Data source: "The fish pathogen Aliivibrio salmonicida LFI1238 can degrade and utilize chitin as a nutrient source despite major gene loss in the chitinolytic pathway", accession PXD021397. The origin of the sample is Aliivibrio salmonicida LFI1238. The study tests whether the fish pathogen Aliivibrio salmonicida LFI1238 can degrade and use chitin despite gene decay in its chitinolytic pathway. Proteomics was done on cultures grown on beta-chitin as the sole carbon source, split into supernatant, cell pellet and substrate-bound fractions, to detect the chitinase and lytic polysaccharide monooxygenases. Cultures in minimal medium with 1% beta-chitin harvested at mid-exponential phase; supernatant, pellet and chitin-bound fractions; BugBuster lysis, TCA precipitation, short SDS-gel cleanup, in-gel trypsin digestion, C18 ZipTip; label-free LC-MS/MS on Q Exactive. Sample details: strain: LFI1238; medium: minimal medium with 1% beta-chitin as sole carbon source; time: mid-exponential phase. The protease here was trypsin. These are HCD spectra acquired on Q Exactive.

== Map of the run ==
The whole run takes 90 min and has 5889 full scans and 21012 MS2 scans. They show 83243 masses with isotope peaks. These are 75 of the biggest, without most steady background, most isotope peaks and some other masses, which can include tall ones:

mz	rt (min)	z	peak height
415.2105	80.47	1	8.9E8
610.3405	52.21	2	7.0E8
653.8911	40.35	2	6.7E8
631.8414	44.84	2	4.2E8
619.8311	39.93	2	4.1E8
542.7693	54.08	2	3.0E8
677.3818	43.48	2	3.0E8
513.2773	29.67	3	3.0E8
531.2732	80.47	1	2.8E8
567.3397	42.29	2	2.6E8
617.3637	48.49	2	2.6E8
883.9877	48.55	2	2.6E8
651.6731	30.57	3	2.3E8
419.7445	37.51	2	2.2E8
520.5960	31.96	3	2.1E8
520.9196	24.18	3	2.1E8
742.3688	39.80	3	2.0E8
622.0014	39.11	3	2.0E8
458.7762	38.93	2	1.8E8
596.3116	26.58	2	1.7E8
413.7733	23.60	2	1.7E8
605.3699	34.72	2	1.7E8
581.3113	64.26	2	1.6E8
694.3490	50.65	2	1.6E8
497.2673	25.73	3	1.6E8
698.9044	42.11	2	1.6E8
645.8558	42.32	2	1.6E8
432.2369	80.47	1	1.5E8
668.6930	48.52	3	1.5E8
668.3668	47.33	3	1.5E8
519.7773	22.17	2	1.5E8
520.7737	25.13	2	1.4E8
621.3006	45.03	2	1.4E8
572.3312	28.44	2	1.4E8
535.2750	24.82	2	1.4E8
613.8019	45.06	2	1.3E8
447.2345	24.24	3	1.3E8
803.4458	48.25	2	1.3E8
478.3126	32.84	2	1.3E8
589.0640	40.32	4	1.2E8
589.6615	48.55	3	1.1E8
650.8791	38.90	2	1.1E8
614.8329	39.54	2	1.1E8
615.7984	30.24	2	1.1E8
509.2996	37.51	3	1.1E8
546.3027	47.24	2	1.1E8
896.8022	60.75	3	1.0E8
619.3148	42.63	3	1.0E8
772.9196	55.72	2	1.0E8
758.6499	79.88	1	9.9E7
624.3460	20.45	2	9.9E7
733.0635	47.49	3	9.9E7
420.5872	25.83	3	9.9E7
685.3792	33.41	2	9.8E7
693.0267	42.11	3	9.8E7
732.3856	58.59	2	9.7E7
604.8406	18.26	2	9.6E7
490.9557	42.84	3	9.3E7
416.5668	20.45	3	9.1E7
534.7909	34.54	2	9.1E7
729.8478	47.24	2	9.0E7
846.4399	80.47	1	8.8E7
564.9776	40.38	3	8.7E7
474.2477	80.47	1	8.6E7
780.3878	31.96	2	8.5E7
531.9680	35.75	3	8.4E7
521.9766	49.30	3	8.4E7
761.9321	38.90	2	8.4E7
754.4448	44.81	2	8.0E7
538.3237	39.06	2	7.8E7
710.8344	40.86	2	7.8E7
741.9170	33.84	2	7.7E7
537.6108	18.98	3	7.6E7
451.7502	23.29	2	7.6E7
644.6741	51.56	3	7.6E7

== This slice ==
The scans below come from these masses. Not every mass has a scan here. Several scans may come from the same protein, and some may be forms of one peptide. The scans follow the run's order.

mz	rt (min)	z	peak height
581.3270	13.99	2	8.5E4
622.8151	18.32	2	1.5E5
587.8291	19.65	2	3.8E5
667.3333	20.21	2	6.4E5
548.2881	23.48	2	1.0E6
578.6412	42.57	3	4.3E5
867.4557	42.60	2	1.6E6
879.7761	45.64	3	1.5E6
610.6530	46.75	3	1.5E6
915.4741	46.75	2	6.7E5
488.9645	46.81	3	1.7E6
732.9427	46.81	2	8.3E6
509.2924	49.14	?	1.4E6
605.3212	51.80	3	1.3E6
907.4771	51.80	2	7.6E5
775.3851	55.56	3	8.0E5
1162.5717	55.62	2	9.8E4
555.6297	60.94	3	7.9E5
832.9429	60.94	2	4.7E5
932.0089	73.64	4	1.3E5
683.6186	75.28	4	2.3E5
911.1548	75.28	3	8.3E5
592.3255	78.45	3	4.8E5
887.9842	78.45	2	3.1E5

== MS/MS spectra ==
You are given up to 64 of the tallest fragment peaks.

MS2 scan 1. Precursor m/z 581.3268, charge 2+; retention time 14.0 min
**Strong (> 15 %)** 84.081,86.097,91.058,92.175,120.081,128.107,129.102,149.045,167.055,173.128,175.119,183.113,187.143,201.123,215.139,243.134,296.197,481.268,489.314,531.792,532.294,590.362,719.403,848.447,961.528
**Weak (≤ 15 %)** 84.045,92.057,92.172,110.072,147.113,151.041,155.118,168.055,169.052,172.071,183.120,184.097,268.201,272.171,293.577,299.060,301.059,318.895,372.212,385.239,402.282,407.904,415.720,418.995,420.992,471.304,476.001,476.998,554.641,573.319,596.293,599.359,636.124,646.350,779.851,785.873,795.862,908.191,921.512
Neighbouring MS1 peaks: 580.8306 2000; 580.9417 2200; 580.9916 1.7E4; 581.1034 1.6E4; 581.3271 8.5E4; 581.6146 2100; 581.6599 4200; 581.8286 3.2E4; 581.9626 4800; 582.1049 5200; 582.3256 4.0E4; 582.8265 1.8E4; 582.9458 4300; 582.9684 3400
Match: VTLEETSVKR, near certain, 99%
Explained peaks: imm(E-18) at 84.045; imm(K-17) at 84.081; imm(L/I) at 86.097; a2 at 173.128; y1 at 175.119; b2-18 at 183.113; internal TL-28 at 187.143; b2 at 201.123; internal TL at 215.139; internal LE at 243.134; b3-18 at 296.197; y3 at 402.282; y7-18(2+) at 415.720; y4-18 at 471.304; y8(2+) at 481.268; y4 at 489.314; y9(2+) at 531.792; y9(2+) M+1 at 532.294; y5 at 590.362; y6 at 719.403; y7 at 848.447; y8 at 961.528

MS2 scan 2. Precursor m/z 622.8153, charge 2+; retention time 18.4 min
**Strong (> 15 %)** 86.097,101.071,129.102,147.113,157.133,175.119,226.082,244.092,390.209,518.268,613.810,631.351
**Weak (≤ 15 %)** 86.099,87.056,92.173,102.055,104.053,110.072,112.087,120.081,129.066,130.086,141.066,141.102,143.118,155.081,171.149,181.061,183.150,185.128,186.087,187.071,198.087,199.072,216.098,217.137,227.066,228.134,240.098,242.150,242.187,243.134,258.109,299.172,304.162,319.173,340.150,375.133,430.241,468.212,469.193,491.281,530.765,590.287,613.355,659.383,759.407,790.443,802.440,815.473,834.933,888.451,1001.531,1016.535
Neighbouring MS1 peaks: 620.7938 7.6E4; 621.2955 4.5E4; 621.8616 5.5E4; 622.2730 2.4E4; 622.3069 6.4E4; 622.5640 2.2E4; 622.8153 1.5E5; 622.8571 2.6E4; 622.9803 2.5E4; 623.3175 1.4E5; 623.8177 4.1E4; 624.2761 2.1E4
Match: QDLEQLQAGSR, near certain, 99%
Explained peaks: imm(L/I) at 86.097; a1 at 101.071; imm(E) at 102.055; imm(R-17) at 112.087; internal AG at 129.066; y1 at 175.119; a2 at 216.098; b2-18 at 226.082; b2-17 at 227.066; internal EQ-18 at 240.098; internal QL at 242.150; internal LE at 243.134; b2 at 244.092; internal EQ at 258.109; y3 at 319.173; b3-17 at 340.150; y4 at 390.209; b4-18 at 468.212; b4-17 at 469.193; y5 at 518.268; p-18(2+) at 613.810; y6 at 631.351; y7 at 759.407; y8 at 888.451; y9 at 1001.531

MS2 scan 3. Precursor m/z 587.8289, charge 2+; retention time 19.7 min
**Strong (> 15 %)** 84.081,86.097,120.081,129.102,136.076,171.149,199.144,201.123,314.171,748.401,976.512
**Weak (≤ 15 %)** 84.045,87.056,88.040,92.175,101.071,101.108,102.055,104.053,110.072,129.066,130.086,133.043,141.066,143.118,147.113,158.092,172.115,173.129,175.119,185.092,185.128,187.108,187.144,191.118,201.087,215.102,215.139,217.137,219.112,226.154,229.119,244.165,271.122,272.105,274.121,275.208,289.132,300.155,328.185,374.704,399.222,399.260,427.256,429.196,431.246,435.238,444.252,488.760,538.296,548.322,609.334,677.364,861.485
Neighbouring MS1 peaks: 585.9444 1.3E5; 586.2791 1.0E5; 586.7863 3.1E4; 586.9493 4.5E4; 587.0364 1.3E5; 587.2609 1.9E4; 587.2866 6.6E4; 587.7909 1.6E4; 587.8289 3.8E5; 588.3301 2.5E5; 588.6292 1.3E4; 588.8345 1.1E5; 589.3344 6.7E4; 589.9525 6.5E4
Match: VVDIAEIC[Carbamidomethyl]KK, near certain, 99%
Explained peaks: imm(E-18) at 84.045; imm(K-17) at 84.081; imm(L/I) at 86.097; imm(D) at 88.040; imm(K) at 101.108; imm(E) at 102.055; y1-18 at 129.102; y1-17 at 130.086; imm(C(cam)) at 133.043; y1 at 147.113; a2 at 171.149; internal IA at 185.128; internal VD-28 at 187.108; b2 at 199.144; internal AE at 201.087; internal DI-28 at 201.123; internal VD at 215.102; internal DI at 229.119; internal IC[Carbamidomethyl] at 274.121; y2 at 275.208; internal C[Carbamidomethyl]K at 289.132; internal DIA at 300.155; b3 at 314.171; internal VDI at 328.185; y6(2+) at 374.704; internal VDIA at 399.222; a4 at 399.260; b4 at 427.256; internal DIAE at 429.196; y7(2+) at 431.246; y3 at 435.238; y8(2+) at 488.760; y9(2+) at 538.296; y4 at 548.322; y5 at 677.364; y6 at 748.401; y7 at 861.485; y8 at 976.512

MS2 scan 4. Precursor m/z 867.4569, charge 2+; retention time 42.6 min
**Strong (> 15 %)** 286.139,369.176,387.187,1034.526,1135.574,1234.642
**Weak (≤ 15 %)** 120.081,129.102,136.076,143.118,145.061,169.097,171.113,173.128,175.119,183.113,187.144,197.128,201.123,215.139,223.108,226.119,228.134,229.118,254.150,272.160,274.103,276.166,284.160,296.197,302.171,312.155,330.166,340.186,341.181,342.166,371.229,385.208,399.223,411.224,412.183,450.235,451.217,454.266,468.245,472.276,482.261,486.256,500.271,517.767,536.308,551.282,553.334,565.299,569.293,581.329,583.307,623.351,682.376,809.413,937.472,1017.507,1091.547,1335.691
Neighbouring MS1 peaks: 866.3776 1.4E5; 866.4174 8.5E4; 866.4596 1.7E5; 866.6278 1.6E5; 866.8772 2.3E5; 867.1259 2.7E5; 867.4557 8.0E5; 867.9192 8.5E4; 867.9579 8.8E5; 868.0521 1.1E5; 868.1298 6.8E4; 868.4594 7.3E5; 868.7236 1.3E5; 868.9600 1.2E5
Match: GLDLTVTPAGGETFVTR, near certain, 99%
Explained peaks: imm(F) at 120.081; a2 at 143.118; internal PA at 169.097; b2 at 171.113; internal TV-28 at 173.128; y1 at 175.119; internal TV-18 at 183.113; internal LT-28 at 187.144; internal LT-18 at 197.128; internal TV at 201.123; internal LT at 215.139; internal PAG at 226.119; internal LD at 229.118; y2 at 276.166; internal TVT-18 at 284.160; b3 at 286.139; internal TVT at 302.171; internal DLT-18 at 312.155; internal DLT at 330.166; a4 at 371.229; b4 at 399.223; internal PAGGE at 412.183; a5 at 472.276; b5-18 at 482.261; b5 at 500.271; y10(2+) at 517.767; b6-18 at 581.329; y5 at 623.351; b7-18 at 682.376; y7 at 809.413; y9 at 937.472; y10-17 at 1017.507; y10 at 1034.526; y11 at 1135.574; y12 at 1234.642; y13 at 1335.691

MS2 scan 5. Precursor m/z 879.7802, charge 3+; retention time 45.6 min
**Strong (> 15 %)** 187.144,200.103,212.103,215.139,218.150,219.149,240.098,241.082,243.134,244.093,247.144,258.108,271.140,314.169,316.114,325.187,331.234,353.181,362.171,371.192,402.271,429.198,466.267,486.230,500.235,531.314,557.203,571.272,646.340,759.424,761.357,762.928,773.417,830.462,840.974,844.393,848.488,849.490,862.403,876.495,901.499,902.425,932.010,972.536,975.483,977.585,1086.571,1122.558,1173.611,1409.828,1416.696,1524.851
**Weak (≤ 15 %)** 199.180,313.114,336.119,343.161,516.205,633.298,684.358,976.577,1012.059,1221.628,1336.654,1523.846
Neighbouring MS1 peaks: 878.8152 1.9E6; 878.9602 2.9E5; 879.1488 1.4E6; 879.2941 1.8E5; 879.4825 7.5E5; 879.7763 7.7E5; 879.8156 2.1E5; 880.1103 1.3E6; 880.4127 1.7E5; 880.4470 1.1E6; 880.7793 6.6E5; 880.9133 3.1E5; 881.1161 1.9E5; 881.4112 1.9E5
Match: ANKGDFQTLFVDQSNAAALDEALAK, near certain, 99%
Explained peaks: y2 at 218.150; internal EAL at 314.169; internal DEA at 316.114; y3 at 331.234; internal VDQ at 343.161; internal FVD at 362.171; internal AALD at 371.192; y4 at 402.271; internal ALDE at 429.198; b5 at 486.230; y5 at 531.314; b6 at 633.298; y6 at 646.340; y7 at 759.424; b7 at 761.357; y8 at 830.462; b8-18 at 844.393; b8 at 862.403; y9 at 901.499; y10 at 972.536; b9 at 975.483; y11 at 1086.571; b10 at 1122.558; y12 at 1173.611; b11 at 1221.628; b12 at 1336.654; y14 at 1416.696

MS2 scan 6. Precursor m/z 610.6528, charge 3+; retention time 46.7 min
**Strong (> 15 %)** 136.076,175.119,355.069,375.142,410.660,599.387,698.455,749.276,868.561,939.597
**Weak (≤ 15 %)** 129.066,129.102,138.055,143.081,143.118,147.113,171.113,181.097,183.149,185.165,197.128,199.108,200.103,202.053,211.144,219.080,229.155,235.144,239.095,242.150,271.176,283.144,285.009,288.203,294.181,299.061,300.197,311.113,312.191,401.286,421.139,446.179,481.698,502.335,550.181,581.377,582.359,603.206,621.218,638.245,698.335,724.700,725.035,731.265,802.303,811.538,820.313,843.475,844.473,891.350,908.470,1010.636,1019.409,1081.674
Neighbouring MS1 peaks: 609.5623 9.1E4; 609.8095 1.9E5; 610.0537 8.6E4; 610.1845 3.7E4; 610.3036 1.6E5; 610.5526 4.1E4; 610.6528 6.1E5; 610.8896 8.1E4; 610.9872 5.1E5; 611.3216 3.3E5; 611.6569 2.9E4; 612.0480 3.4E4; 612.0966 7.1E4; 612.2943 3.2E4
Match: AM[Oxidation]SDEAQAAAGLVPTLLR, near certain, 99%
Explained peaks: internal AG at 129.066; internal AA at 143.081; internal GL-28 at 143.118; internal GL at 171.113; y1 at 175.119; internal PT-18 at 181.097; internal VP at 197.128; internal PT at 199.108; internal AQ at 200.103; b2 at 219.080; internal AGL at 242.150; y2-17 at 271.176; y2 at 288.203; internal PTL-18 at 294.181; y5(2+) at 300.197; internal PTL at 312.191; y3 at 401.286; b4 at 421.139; y4 at 502.335; b5 at 550.181; y5-18 at 581.377; y5-17 at 582.359; y5 at 599.387; b6-18 at 603.206; b6 at 621.218; y6 at 698.455; b7-18 at 731.265; b7 at 749.276; b8-18 at 802.303; y7 at 811.538; b8 at 820.313; y8 at 868.561; b9 at 891.350; y9 at 939.597; y10 at 1010.636; b11 at 1019.409; y11 at 1081.674

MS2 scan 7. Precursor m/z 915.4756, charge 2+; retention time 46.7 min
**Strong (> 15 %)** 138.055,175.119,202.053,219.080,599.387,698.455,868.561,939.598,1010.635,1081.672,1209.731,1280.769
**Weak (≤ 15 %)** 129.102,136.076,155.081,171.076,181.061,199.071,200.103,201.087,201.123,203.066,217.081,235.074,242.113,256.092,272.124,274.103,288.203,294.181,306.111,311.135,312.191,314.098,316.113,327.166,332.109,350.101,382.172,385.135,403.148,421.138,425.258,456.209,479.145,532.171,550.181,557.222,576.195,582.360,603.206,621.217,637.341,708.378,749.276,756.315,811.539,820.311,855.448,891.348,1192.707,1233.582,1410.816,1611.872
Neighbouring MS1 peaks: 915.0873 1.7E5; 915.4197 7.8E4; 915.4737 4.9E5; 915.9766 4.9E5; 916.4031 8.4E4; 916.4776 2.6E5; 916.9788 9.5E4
Same neutral mass as scan 6, at another charge and at about the same time. Recurring here: that scan's y2, y5, y6, y7, y8, y9, y10 and y11.
Match: AM[Oxidation]SDEAQAAAGLVPTLLR, near certain, 99%
Explained peaks: b2-64 at 155.081; y1 at 175.119; internal AQ at 200.103; internal EA at 201.087; internal SD at 203.066; b2 at 219.080; internal M[Oxidation]S at 235.074; b3-64 at 242.113; y2 at 288.203; internal PTL-18 at 294.181; b3 at 306.111; internal PTL at 312.191; internal SDE-18 at 314.098; internal DEA at 316.113; internal SDE at 332.109; internal M[Oxidation]SD at 350.101; internal SDEA at 403.148; b4 at 421.138; internal M[Oxidation]SDE at 479.145; b5-18 at 532.171; b5 at 550.181; b6-64 at 557.222; y5-17 at 582.360; y5 at 599.387; b6-18 at 603.206; b6 at 621.217; y6 at 698.455; b7 at 749.276; b8-64 at 756.315; y7 at 811.539; b8 at 820.311; y8 at 868.561; b9 at 891.348; y9 at 939.598; y10 at 1010.635; y11 at 1081.672; y12-17 at 1192.707; y12 at 1209.731; y13 at 1280.769; y16 at 1611.872

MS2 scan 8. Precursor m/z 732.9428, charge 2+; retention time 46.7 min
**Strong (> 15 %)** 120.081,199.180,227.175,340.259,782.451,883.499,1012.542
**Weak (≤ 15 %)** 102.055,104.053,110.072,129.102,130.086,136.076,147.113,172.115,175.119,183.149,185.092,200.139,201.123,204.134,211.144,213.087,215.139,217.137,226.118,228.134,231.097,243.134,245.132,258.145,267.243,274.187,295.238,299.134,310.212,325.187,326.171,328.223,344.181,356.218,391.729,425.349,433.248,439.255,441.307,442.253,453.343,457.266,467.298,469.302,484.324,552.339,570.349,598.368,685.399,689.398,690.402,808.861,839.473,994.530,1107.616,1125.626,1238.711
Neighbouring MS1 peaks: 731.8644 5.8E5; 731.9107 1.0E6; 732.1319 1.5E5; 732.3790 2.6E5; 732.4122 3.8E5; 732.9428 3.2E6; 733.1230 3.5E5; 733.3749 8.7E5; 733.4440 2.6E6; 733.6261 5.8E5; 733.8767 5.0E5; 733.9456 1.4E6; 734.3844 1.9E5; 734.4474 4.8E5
Match: LILLETPSNPLVR, near certain, 99%
Explained peaks: imm(E) at 102.055; y1 at 175.119; internal PL-28 at 183.149; internal PS at 185.092; a2 at 199.180; internal PL at 211.144; internal ET-18 at 213.087; internal LE-28 at 215.139; b2 at 227.175; internal ET at 231.097; internal LE at 243.134; y2 at 274.187; internal PSN at 299.134; internal PLV at 310.212; internal NPL at 325.187; internal LET-18 at 326.171; b3 at 340.259; internal LET at 344.181; internal LLE at 356.218; y7(2+) at 391.729; a4 at 425.349; y8-18(2+) at 433.248; y8(2+) at 442.253; b4 at 453.343; internal LLET at 457.266; y4-17 at 467.298; internal ILLE at 469.302; y4 at 484.324; y5 at 598.368; y6 at 685.399; y7 at 782.451; y8 at 883.499; y9-18 at 994.530; y9 at 1012.542; y10-18 at 1107.616; y10 at 1125.626; y11 at 1238.711

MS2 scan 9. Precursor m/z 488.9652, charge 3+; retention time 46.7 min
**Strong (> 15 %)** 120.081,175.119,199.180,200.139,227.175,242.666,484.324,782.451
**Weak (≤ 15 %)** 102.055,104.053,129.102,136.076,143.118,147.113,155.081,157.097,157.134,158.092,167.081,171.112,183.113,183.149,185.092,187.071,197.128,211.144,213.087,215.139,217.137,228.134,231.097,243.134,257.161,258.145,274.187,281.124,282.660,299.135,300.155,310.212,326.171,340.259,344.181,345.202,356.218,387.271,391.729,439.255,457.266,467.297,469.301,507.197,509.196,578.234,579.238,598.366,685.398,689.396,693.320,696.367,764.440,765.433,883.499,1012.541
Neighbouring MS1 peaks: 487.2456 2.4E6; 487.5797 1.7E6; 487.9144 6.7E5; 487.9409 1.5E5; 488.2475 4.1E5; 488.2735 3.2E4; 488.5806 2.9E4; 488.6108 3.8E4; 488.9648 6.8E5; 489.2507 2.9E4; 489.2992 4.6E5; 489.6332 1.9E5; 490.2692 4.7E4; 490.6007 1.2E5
Same neutral mass as scan 8, at another charge and at about the same time. Shared peaks include that scan's y2, y4, y5, y6, y7, y7(2+), y8 and y9.
Match: LILLETPSNPLVR, near certain, 99%
Explained peaks: imm(E) at 102.055; internal PS-28 at 157.097; y1-17 at 158.092; internal PS-18 at 167.081; y1 at 175.119; internal PL-28 at 183.149; internal PS at 185.092; a2 at 199.180; internal PL at 211.144; internal ET-18 at 213.087; internal LE-28 at 215.139; b2 at 227.175; internal ET at 231.097; y4(2+) at 242.666; internal LE at 243.134; y2-17 at 257.161; y2 at 274.187; internal PSN-18 at 281.124; internal PSN at 299.135; internal PLV at 310.212; internal LET-18 at 326.171; b3 at 340.259; internal LET at 344.181; internal LLE at 356.218; y3 at 387.271; y7(2+) at 391.729; internal LLET at 457.266; y4-17 at 467.297; internal ILLE at 469.301; y4 at 484.324; y5 at 598.366; y6 at 685.398; y7-18 at 764.440; y7 at 782.451; y8 at 883.499; y9 at 1012.541

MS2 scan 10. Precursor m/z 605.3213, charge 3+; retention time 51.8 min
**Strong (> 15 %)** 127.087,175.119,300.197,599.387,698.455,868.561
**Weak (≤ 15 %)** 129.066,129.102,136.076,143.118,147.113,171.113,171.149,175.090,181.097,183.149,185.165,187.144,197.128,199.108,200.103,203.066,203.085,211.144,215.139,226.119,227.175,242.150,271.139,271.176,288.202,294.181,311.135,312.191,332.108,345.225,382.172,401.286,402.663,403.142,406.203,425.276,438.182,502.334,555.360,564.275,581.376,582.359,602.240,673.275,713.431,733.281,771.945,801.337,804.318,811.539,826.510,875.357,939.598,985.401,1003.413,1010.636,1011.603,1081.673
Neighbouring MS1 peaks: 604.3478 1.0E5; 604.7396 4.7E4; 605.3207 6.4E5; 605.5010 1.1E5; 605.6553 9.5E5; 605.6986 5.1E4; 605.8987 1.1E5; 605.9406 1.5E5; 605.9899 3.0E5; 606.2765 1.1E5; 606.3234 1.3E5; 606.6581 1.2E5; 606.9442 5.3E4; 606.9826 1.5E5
Compared with scan 6, the neutral mass is about 15.99 Da lighter. The peaks in common include scan 6's y5, y5(2+), y6, y7, y8, y9, y10 and y11. Shifted by that mass: that scan's b2 to 203.085, b7 to 733.281, b8 to 804.318, b9 to 875.357, b11 to 1003.413.
Match: AMSDEAQAAAGLVPTLLR, near certain, 99%
Explained peaks: internal AG at 129.066; internal GL-28 at 143.118; internal GL at 171.113; a2 at 175.090; y1 at 175.119; internal PT-18 at 181.097; internal TL-28 at 187.144; internal VP at 197.128; internal PT at 199.108; internal AQ at 200.103; internal SD at 203.066; b2 at 203.085; internal TL at 215.139; internal LL at 227.175; internal AGL at 242.150; internal AQA at 271.139; y2-17 at 271.176; y2 at 288.202; internal PTL-18 at 294.181; y5(2+) at 300.197; internal PTL at 312.191; internal SDE at 332.108; y3 at 401.286; internal SDEA at 403.142; internal PTLL at 425.276; y4 at 502.334; y5-18 at 581.376; y5-17 at 582.359; y5 at 599.387; y6 at 698.455; b7 at 733.281; b8 at 804.318; y7 at 811.539; y8 at 868.561; b9 at 875.357; y9 at 939.598; b11-18 at 985.401; b11 at 1003.413; y10 at 1010.636; y11 at 1081.673

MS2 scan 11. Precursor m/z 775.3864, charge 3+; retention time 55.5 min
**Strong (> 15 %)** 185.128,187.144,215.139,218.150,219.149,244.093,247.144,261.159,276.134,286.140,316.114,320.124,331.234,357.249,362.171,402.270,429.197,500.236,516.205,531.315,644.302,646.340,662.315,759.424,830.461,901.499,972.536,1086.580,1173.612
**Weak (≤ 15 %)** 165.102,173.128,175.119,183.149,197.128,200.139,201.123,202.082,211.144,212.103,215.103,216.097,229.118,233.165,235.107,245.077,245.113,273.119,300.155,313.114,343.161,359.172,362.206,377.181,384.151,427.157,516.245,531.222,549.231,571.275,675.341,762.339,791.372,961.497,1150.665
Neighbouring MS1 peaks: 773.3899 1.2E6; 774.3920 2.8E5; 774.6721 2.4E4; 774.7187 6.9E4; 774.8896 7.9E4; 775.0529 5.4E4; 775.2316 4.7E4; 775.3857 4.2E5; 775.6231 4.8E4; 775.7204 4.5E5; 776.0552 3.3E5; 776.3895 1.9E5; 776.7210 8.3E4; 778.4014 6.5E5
Relative to scan 5, the neutral mass is about 313.18 Da lighter. The peaks in common include that scan's y5, y6, y7, y8, y9, y10, y11 and y12. Shifted by that mass: scan 5's b6 to 320.124 (b3 here), b8 to 549.231 (b5 here), b9 to 662.315 (b6 here).
Match: GDFQTLFVDQSNAAALDEALAK, near certain, 99%
Explained peaks: internal AL at 185.128; internal TL-28 at 187.144; internal TL-18 at 197.128; y2-18 at 200.139; y2-17 at 201.123; internal SN at 202.082; internal VD at 215.103; internal TL at 215.139; internal QS at 216.097; y2 at 218.150; internal FV-28 at 219.149; internal LD at 229.118; internal LF-28 at 233.165; internal DQ at 244.093; internal DE at 245.077; internal FV at 247.144; internal LF at 261.159; internal SNA at 273.119; internal FQ at 276.134; internal ALD at 300.155; internal DEA at 316.114; b3 at 320.124; y3 at 331.234; internal VDQ at 343.161; internal FQT-18 at 359.172; internal FVD at 362.171; internal TLF at 362.206; internal FQT at 377.181; y4 at 402.270; internal ALDE at 429.197; b5-18 at 531.222; y5 at 531.315; b5 at 549.231; b6-18 at 644.302; y6 at 646.340; b6 at 662.315; y7 at 759.424; b7-18 at 791.372; y8 at 830.461; y9 at 901.499; y10 at 972.536; y11 at 1086.580; y12 at 1173.612

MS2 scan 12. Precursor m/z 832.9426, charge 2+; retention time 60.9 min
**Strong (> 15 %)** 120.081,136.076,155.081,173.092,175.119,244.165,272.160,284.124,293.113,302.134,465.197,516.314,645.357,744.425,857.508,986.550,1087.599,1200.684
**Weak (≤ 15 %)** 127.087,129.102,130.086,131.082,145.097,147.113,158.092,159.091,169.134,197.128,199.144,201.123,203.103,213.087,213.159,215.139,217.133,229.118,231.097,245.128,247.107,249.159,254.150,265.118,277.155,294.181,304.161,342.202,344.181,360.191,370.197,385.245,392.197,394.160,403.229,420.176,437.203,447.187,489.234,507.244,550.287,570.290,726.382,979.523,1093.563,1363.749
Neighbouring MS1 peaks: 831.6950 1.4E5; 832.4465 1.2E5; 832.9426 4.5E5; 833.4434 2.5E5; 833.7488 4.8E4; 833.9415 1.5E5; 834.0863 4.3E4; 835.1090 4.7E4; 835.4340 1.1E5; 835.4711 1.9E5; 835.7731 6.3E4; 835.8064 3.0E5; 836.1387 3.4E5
Match: ATEYITEIVELVER, near certain, 99%
Explained peaks: imm(Y) at 136.076; a2 at 145.097; b2-18 at 155.081; y1-17 at 158.092; b2 at 173.092; y1 at 175.119; internal IT-18 at 197.128; internal VE-28 at 201.123; internal TE-28 at 203.103; internal TE-18 at 213.087; internal IV at 213.159; internal IT at 215.139; internal VE at 229.118; internal TE at 231.097; internal YI-28 at 249.159; internal EY-28 at 265.118; internal YI at 277.155; b3-18 at 284.124; internal EY at 293.113; b3 at 302.134; y2 at 304.161; internal EIV at 342.202; internal ITE at 344.181; internal TEY at 394.160; y3 at 403.229; a4 at 437.203; b4-18 at 447.187; b4 at 465.197; internal TEYI at 507.244; y4 at 516.314; y5 at 645.357; y6 at 744.425; y7 at 857.508; y8 at 986.550; y9 at 1087.599; y10 at 1200.684; y11 at 1363.749

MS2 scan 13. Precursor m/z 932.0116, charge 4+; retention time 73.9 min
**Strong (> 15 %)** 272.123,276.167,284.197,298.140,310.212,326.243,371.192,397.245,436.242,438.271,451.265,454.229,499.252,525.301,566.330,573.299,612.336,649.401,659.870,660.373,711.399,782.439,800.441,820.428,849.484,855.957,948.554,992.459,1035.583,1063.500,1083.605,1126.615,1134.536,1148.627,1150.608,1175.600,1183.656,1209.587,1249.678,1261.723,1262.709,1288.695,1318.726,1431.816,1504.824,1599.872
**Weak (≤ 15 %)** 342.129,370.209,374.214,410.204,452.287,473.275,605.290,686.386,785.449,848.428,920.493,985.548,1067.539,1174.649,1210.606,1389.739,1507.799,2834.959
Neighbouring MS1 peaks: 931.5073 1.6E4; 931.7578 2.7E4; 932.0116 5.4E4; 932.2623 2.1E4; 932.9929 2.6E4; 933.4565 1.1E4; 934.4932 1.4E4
Match: AAEVGALVAVDNTFLSPVLQQPLTLGADFVLHSTTK via the M+2 peak, likely, 75%; AAEVGALVAVDNTFLSPVLQ[Deamidated]QPLTLGADFVLHSTTK via the M+1 peak, long shot, 5%; AAEVGALVAVDNTFLSPVLQQ[Deamidated]PLTLGADFVLHSTTK via the M+1 peak, long shot, 5%
Explained peaks (best match): b3 at 272.123; internal ALV at 284.197; internal PVL at 310.212; internal LQQ at 370.209; b4 at 371.192; internal LSPV at 397.245; b5-18 at 410.204; y4 at 436.242; internal PVLQ at 438.271; b6 at 499.252; internal PVLQQ at 566.330; y5 at 573.299; b7 at 612.336; y6 at 686.386; b8 at 711.399; b9 at 782.439; y7 at 785.449; y15(2+) at 800.441; y16-17(2+) at 855.957; y21(2+) at 1126.615; y22-17(2+) at 1174.649; y11 at 1175.600; y12 at 1288.695; y13 at 1389.739; y15 at 1599.872

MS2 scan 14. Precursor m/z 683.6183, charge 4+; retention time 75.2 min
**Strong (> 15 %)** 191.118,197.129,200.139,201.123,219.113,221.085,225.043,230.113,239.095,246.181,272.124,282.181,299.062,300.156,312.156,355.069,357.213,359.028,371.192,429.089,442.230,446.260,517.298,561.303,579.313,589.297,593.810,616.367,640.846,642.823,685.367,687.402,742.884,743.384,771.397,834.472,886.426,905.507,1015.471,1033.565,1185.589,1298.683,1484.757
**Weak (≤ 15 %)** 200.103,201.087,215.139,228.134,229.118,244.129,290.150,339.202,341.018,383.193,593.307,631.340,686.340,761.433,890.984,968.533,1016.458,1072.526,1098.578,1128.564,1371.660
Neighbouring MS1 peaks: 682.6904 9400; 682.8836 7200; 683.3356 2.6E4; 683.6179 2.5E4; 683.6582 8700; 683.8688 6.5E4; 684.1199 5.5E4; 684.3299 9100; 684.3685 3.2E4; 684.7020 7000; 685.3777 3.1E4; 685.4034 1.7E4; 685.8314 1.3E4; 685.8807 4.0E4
Match: ISVGLEDSRDLIADLTQAFAVAAEVK, near certain, 99%
Explained peaks: internal AF-28 at 191.118; internal LT-18 at 197.129; internal QA at 200.103; internal AE at 201.087; b2 at 201.123; internal LT at 215.139; internal AF at 219.113; internal DL at 229.118; internal TQ at 230.113; internal SVG at 244.129; y2 at 246.181; internal AAE at 272.124; b3-18 at 282.181; internal AFA at 290.150; internal GLE at 300.156; b4-18 at 339.202; b4 at 357.213; internal VAAE at 371.192; y4 at 446.260; y5 at 517.298; b11(2+) at 593.307; y6 at 616.367; b12-18(2+) at 640.846; b13(2+) at 685.367; y7 at 687.402; b14(2+) at 742.884; b14(2+) M+1 at 743.384; y8 at 834.472; y9 at 905.507; y10 at 1033.565; b10 at 1072.526; b12 at 1298.683; b14 at 1484.757

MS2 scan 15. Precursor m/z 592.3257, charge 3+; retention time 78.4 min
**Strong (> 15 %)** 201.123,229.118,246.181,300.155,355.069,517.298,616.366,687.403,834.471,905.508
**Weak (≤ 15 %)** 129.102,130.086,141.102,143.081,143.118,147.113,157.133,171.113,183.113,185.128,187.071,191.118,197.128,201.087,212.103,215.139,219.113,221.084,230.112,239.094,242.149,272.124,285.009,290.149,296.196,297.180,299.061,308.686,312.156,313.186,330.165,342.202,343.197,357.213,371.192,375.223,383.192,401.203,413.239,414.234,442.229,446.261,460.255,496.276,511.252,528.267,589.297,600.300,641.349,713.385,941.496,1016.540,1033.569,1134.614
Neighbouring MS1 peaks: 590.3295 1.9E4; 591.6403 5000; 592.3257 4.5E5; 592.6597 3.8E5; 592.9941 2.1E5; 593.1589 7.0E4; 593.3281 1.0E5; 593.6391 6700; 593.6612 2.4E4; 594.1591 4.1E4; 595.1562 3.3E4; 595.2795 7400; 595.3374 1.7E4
Against scan 14, this peptide measures about 956.49 Da lighter. The peaks in common include that scan's y2, y4, y5, y6, y7, y8, y9 and y10. Moved by the same mass: scan 14's b12 to 342.202 (b3 here), b14 to 528.267 (b5 here).
Match: DLIADLTQAFAVAAEVK, near certain, 99%
Explained peaks: y1-18 at 129.102; y1-17 at 130.086; internal AA at 143.081; internal AV-28 at 143.118; y1 at 147.113; internal IA-28 at 157.133; internal AV at 171.113; internal IA at 185.128; internal AD at 187.071; internal AF-28 at 191.118; internal LT-18 at 197.128; internal AE at 201.087; a2 at 201.123; internal TQ-18 at 212.103; internal LT at 215.139; internal AF at 219.113; b2 at 229.118; internal TQ at 230.112; internal AVA at 242.149; y2 at 246.181; internal AAE at 272.124; internal AFA at 290.149; internal IAD at 300.155; y6(2+) at 308.686; internal DLT-18 at 312.156; internal AVAA at 313.186; internal DLT at 330.165; b3 at 342.202; internal LTQ at 343.197; y3-18 at 357.213; internal VAAE at 371.192; y3 at 375.223; internal ADLT at 401.203; b4 at 413.239; internal LTQA at 414.234; y4 at 446.261; y5 at 517.298; b5 at 528.267; y6 at 616.366; b6 at 641.349; y7 at 687.403; y8 at 834.471; y9 at 905.508; b9 at 941.496; y10-17 at 1016.540; y10 at 1033.569; y11 at 1134.614

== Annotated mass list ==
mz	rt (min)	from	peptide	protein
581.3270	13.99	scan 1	VTLEETSVKR	cysS
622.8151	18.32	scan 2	QDLEQLQAGSR	cysS
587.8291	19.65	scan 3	VVDIAEIC[Carbamidomethyl]KK	metB
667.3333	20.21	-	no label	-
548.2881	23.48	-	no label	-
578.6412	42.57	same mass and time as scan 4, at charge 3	GLDLTVTPAGGETFVTR	cysS
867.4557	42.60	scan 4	GLDLTVTPAGGETFVTR	cysS
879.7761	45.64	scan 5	ANKGDFQTLFVDQSNAAALDEALAK	metB
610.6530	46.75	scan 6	AM[Oxidation]SDEAQAAAGLVPTLLR	metB
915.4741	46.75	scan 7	AM[Oxidation]SDEAQAAAGLVPTLLR	metB
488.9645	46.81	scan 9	LILLETPSNPLVR	metB
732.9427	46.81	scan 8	LILLETPSNPLVR	metB
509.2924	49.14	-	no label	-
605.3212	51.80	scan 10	AMSDEAQAAAGLVPTLLR	metB
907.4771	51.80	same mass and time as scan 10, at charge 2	AMSDEAQAAAGLVPTLLR	metB
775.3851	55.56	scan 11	GDFQTLFVDQSNAAALDEALAK	metB
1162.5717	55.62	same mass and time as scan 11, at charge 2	GDFQTLFVDQSNAAALDEALAK	metB
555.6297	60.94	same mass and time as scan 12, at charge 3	ATEYITEIVELVER	cysS
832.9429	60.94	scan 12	ATEYITEIVELVER	cysS
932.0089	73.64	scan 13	AAEVGALVAVDNTFLSPVLQQPLTLGADFVLHSTTK via the M+2 peak (uncertain)	metB
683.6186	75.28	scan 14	ISVGLEDSRDLIADLTQAFAVAAEVK	metB
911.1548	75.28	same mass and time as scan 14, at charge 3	ISVGLEDSRDLIADLTQAFAVAAEVK	metB
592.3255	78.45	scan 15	DLIADLTQAFAVAAEVK	metB
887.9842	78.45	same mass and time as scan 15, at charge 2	DLIADLTQAFAVAAEVK	metB

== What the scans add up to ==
- Scans 1, 2, 4 and 12: 4 peptides of Cysteine--tRNA ligase (cysS, B6EH43). These scans cover residues 114-127, 158-178 and 327-343 of its 462 residues.
- Scans 3, 5, 6, 7, 8, 9, 10, 11, 13, 14 and 15: 8 peptides of Cystathionine gamma-synthase (O-succinylhomoserin (Thiol)-lyase) (metB, B6EMM7). These scans cover residues 113-137, 141-199 and 345-388 of its 388 residues.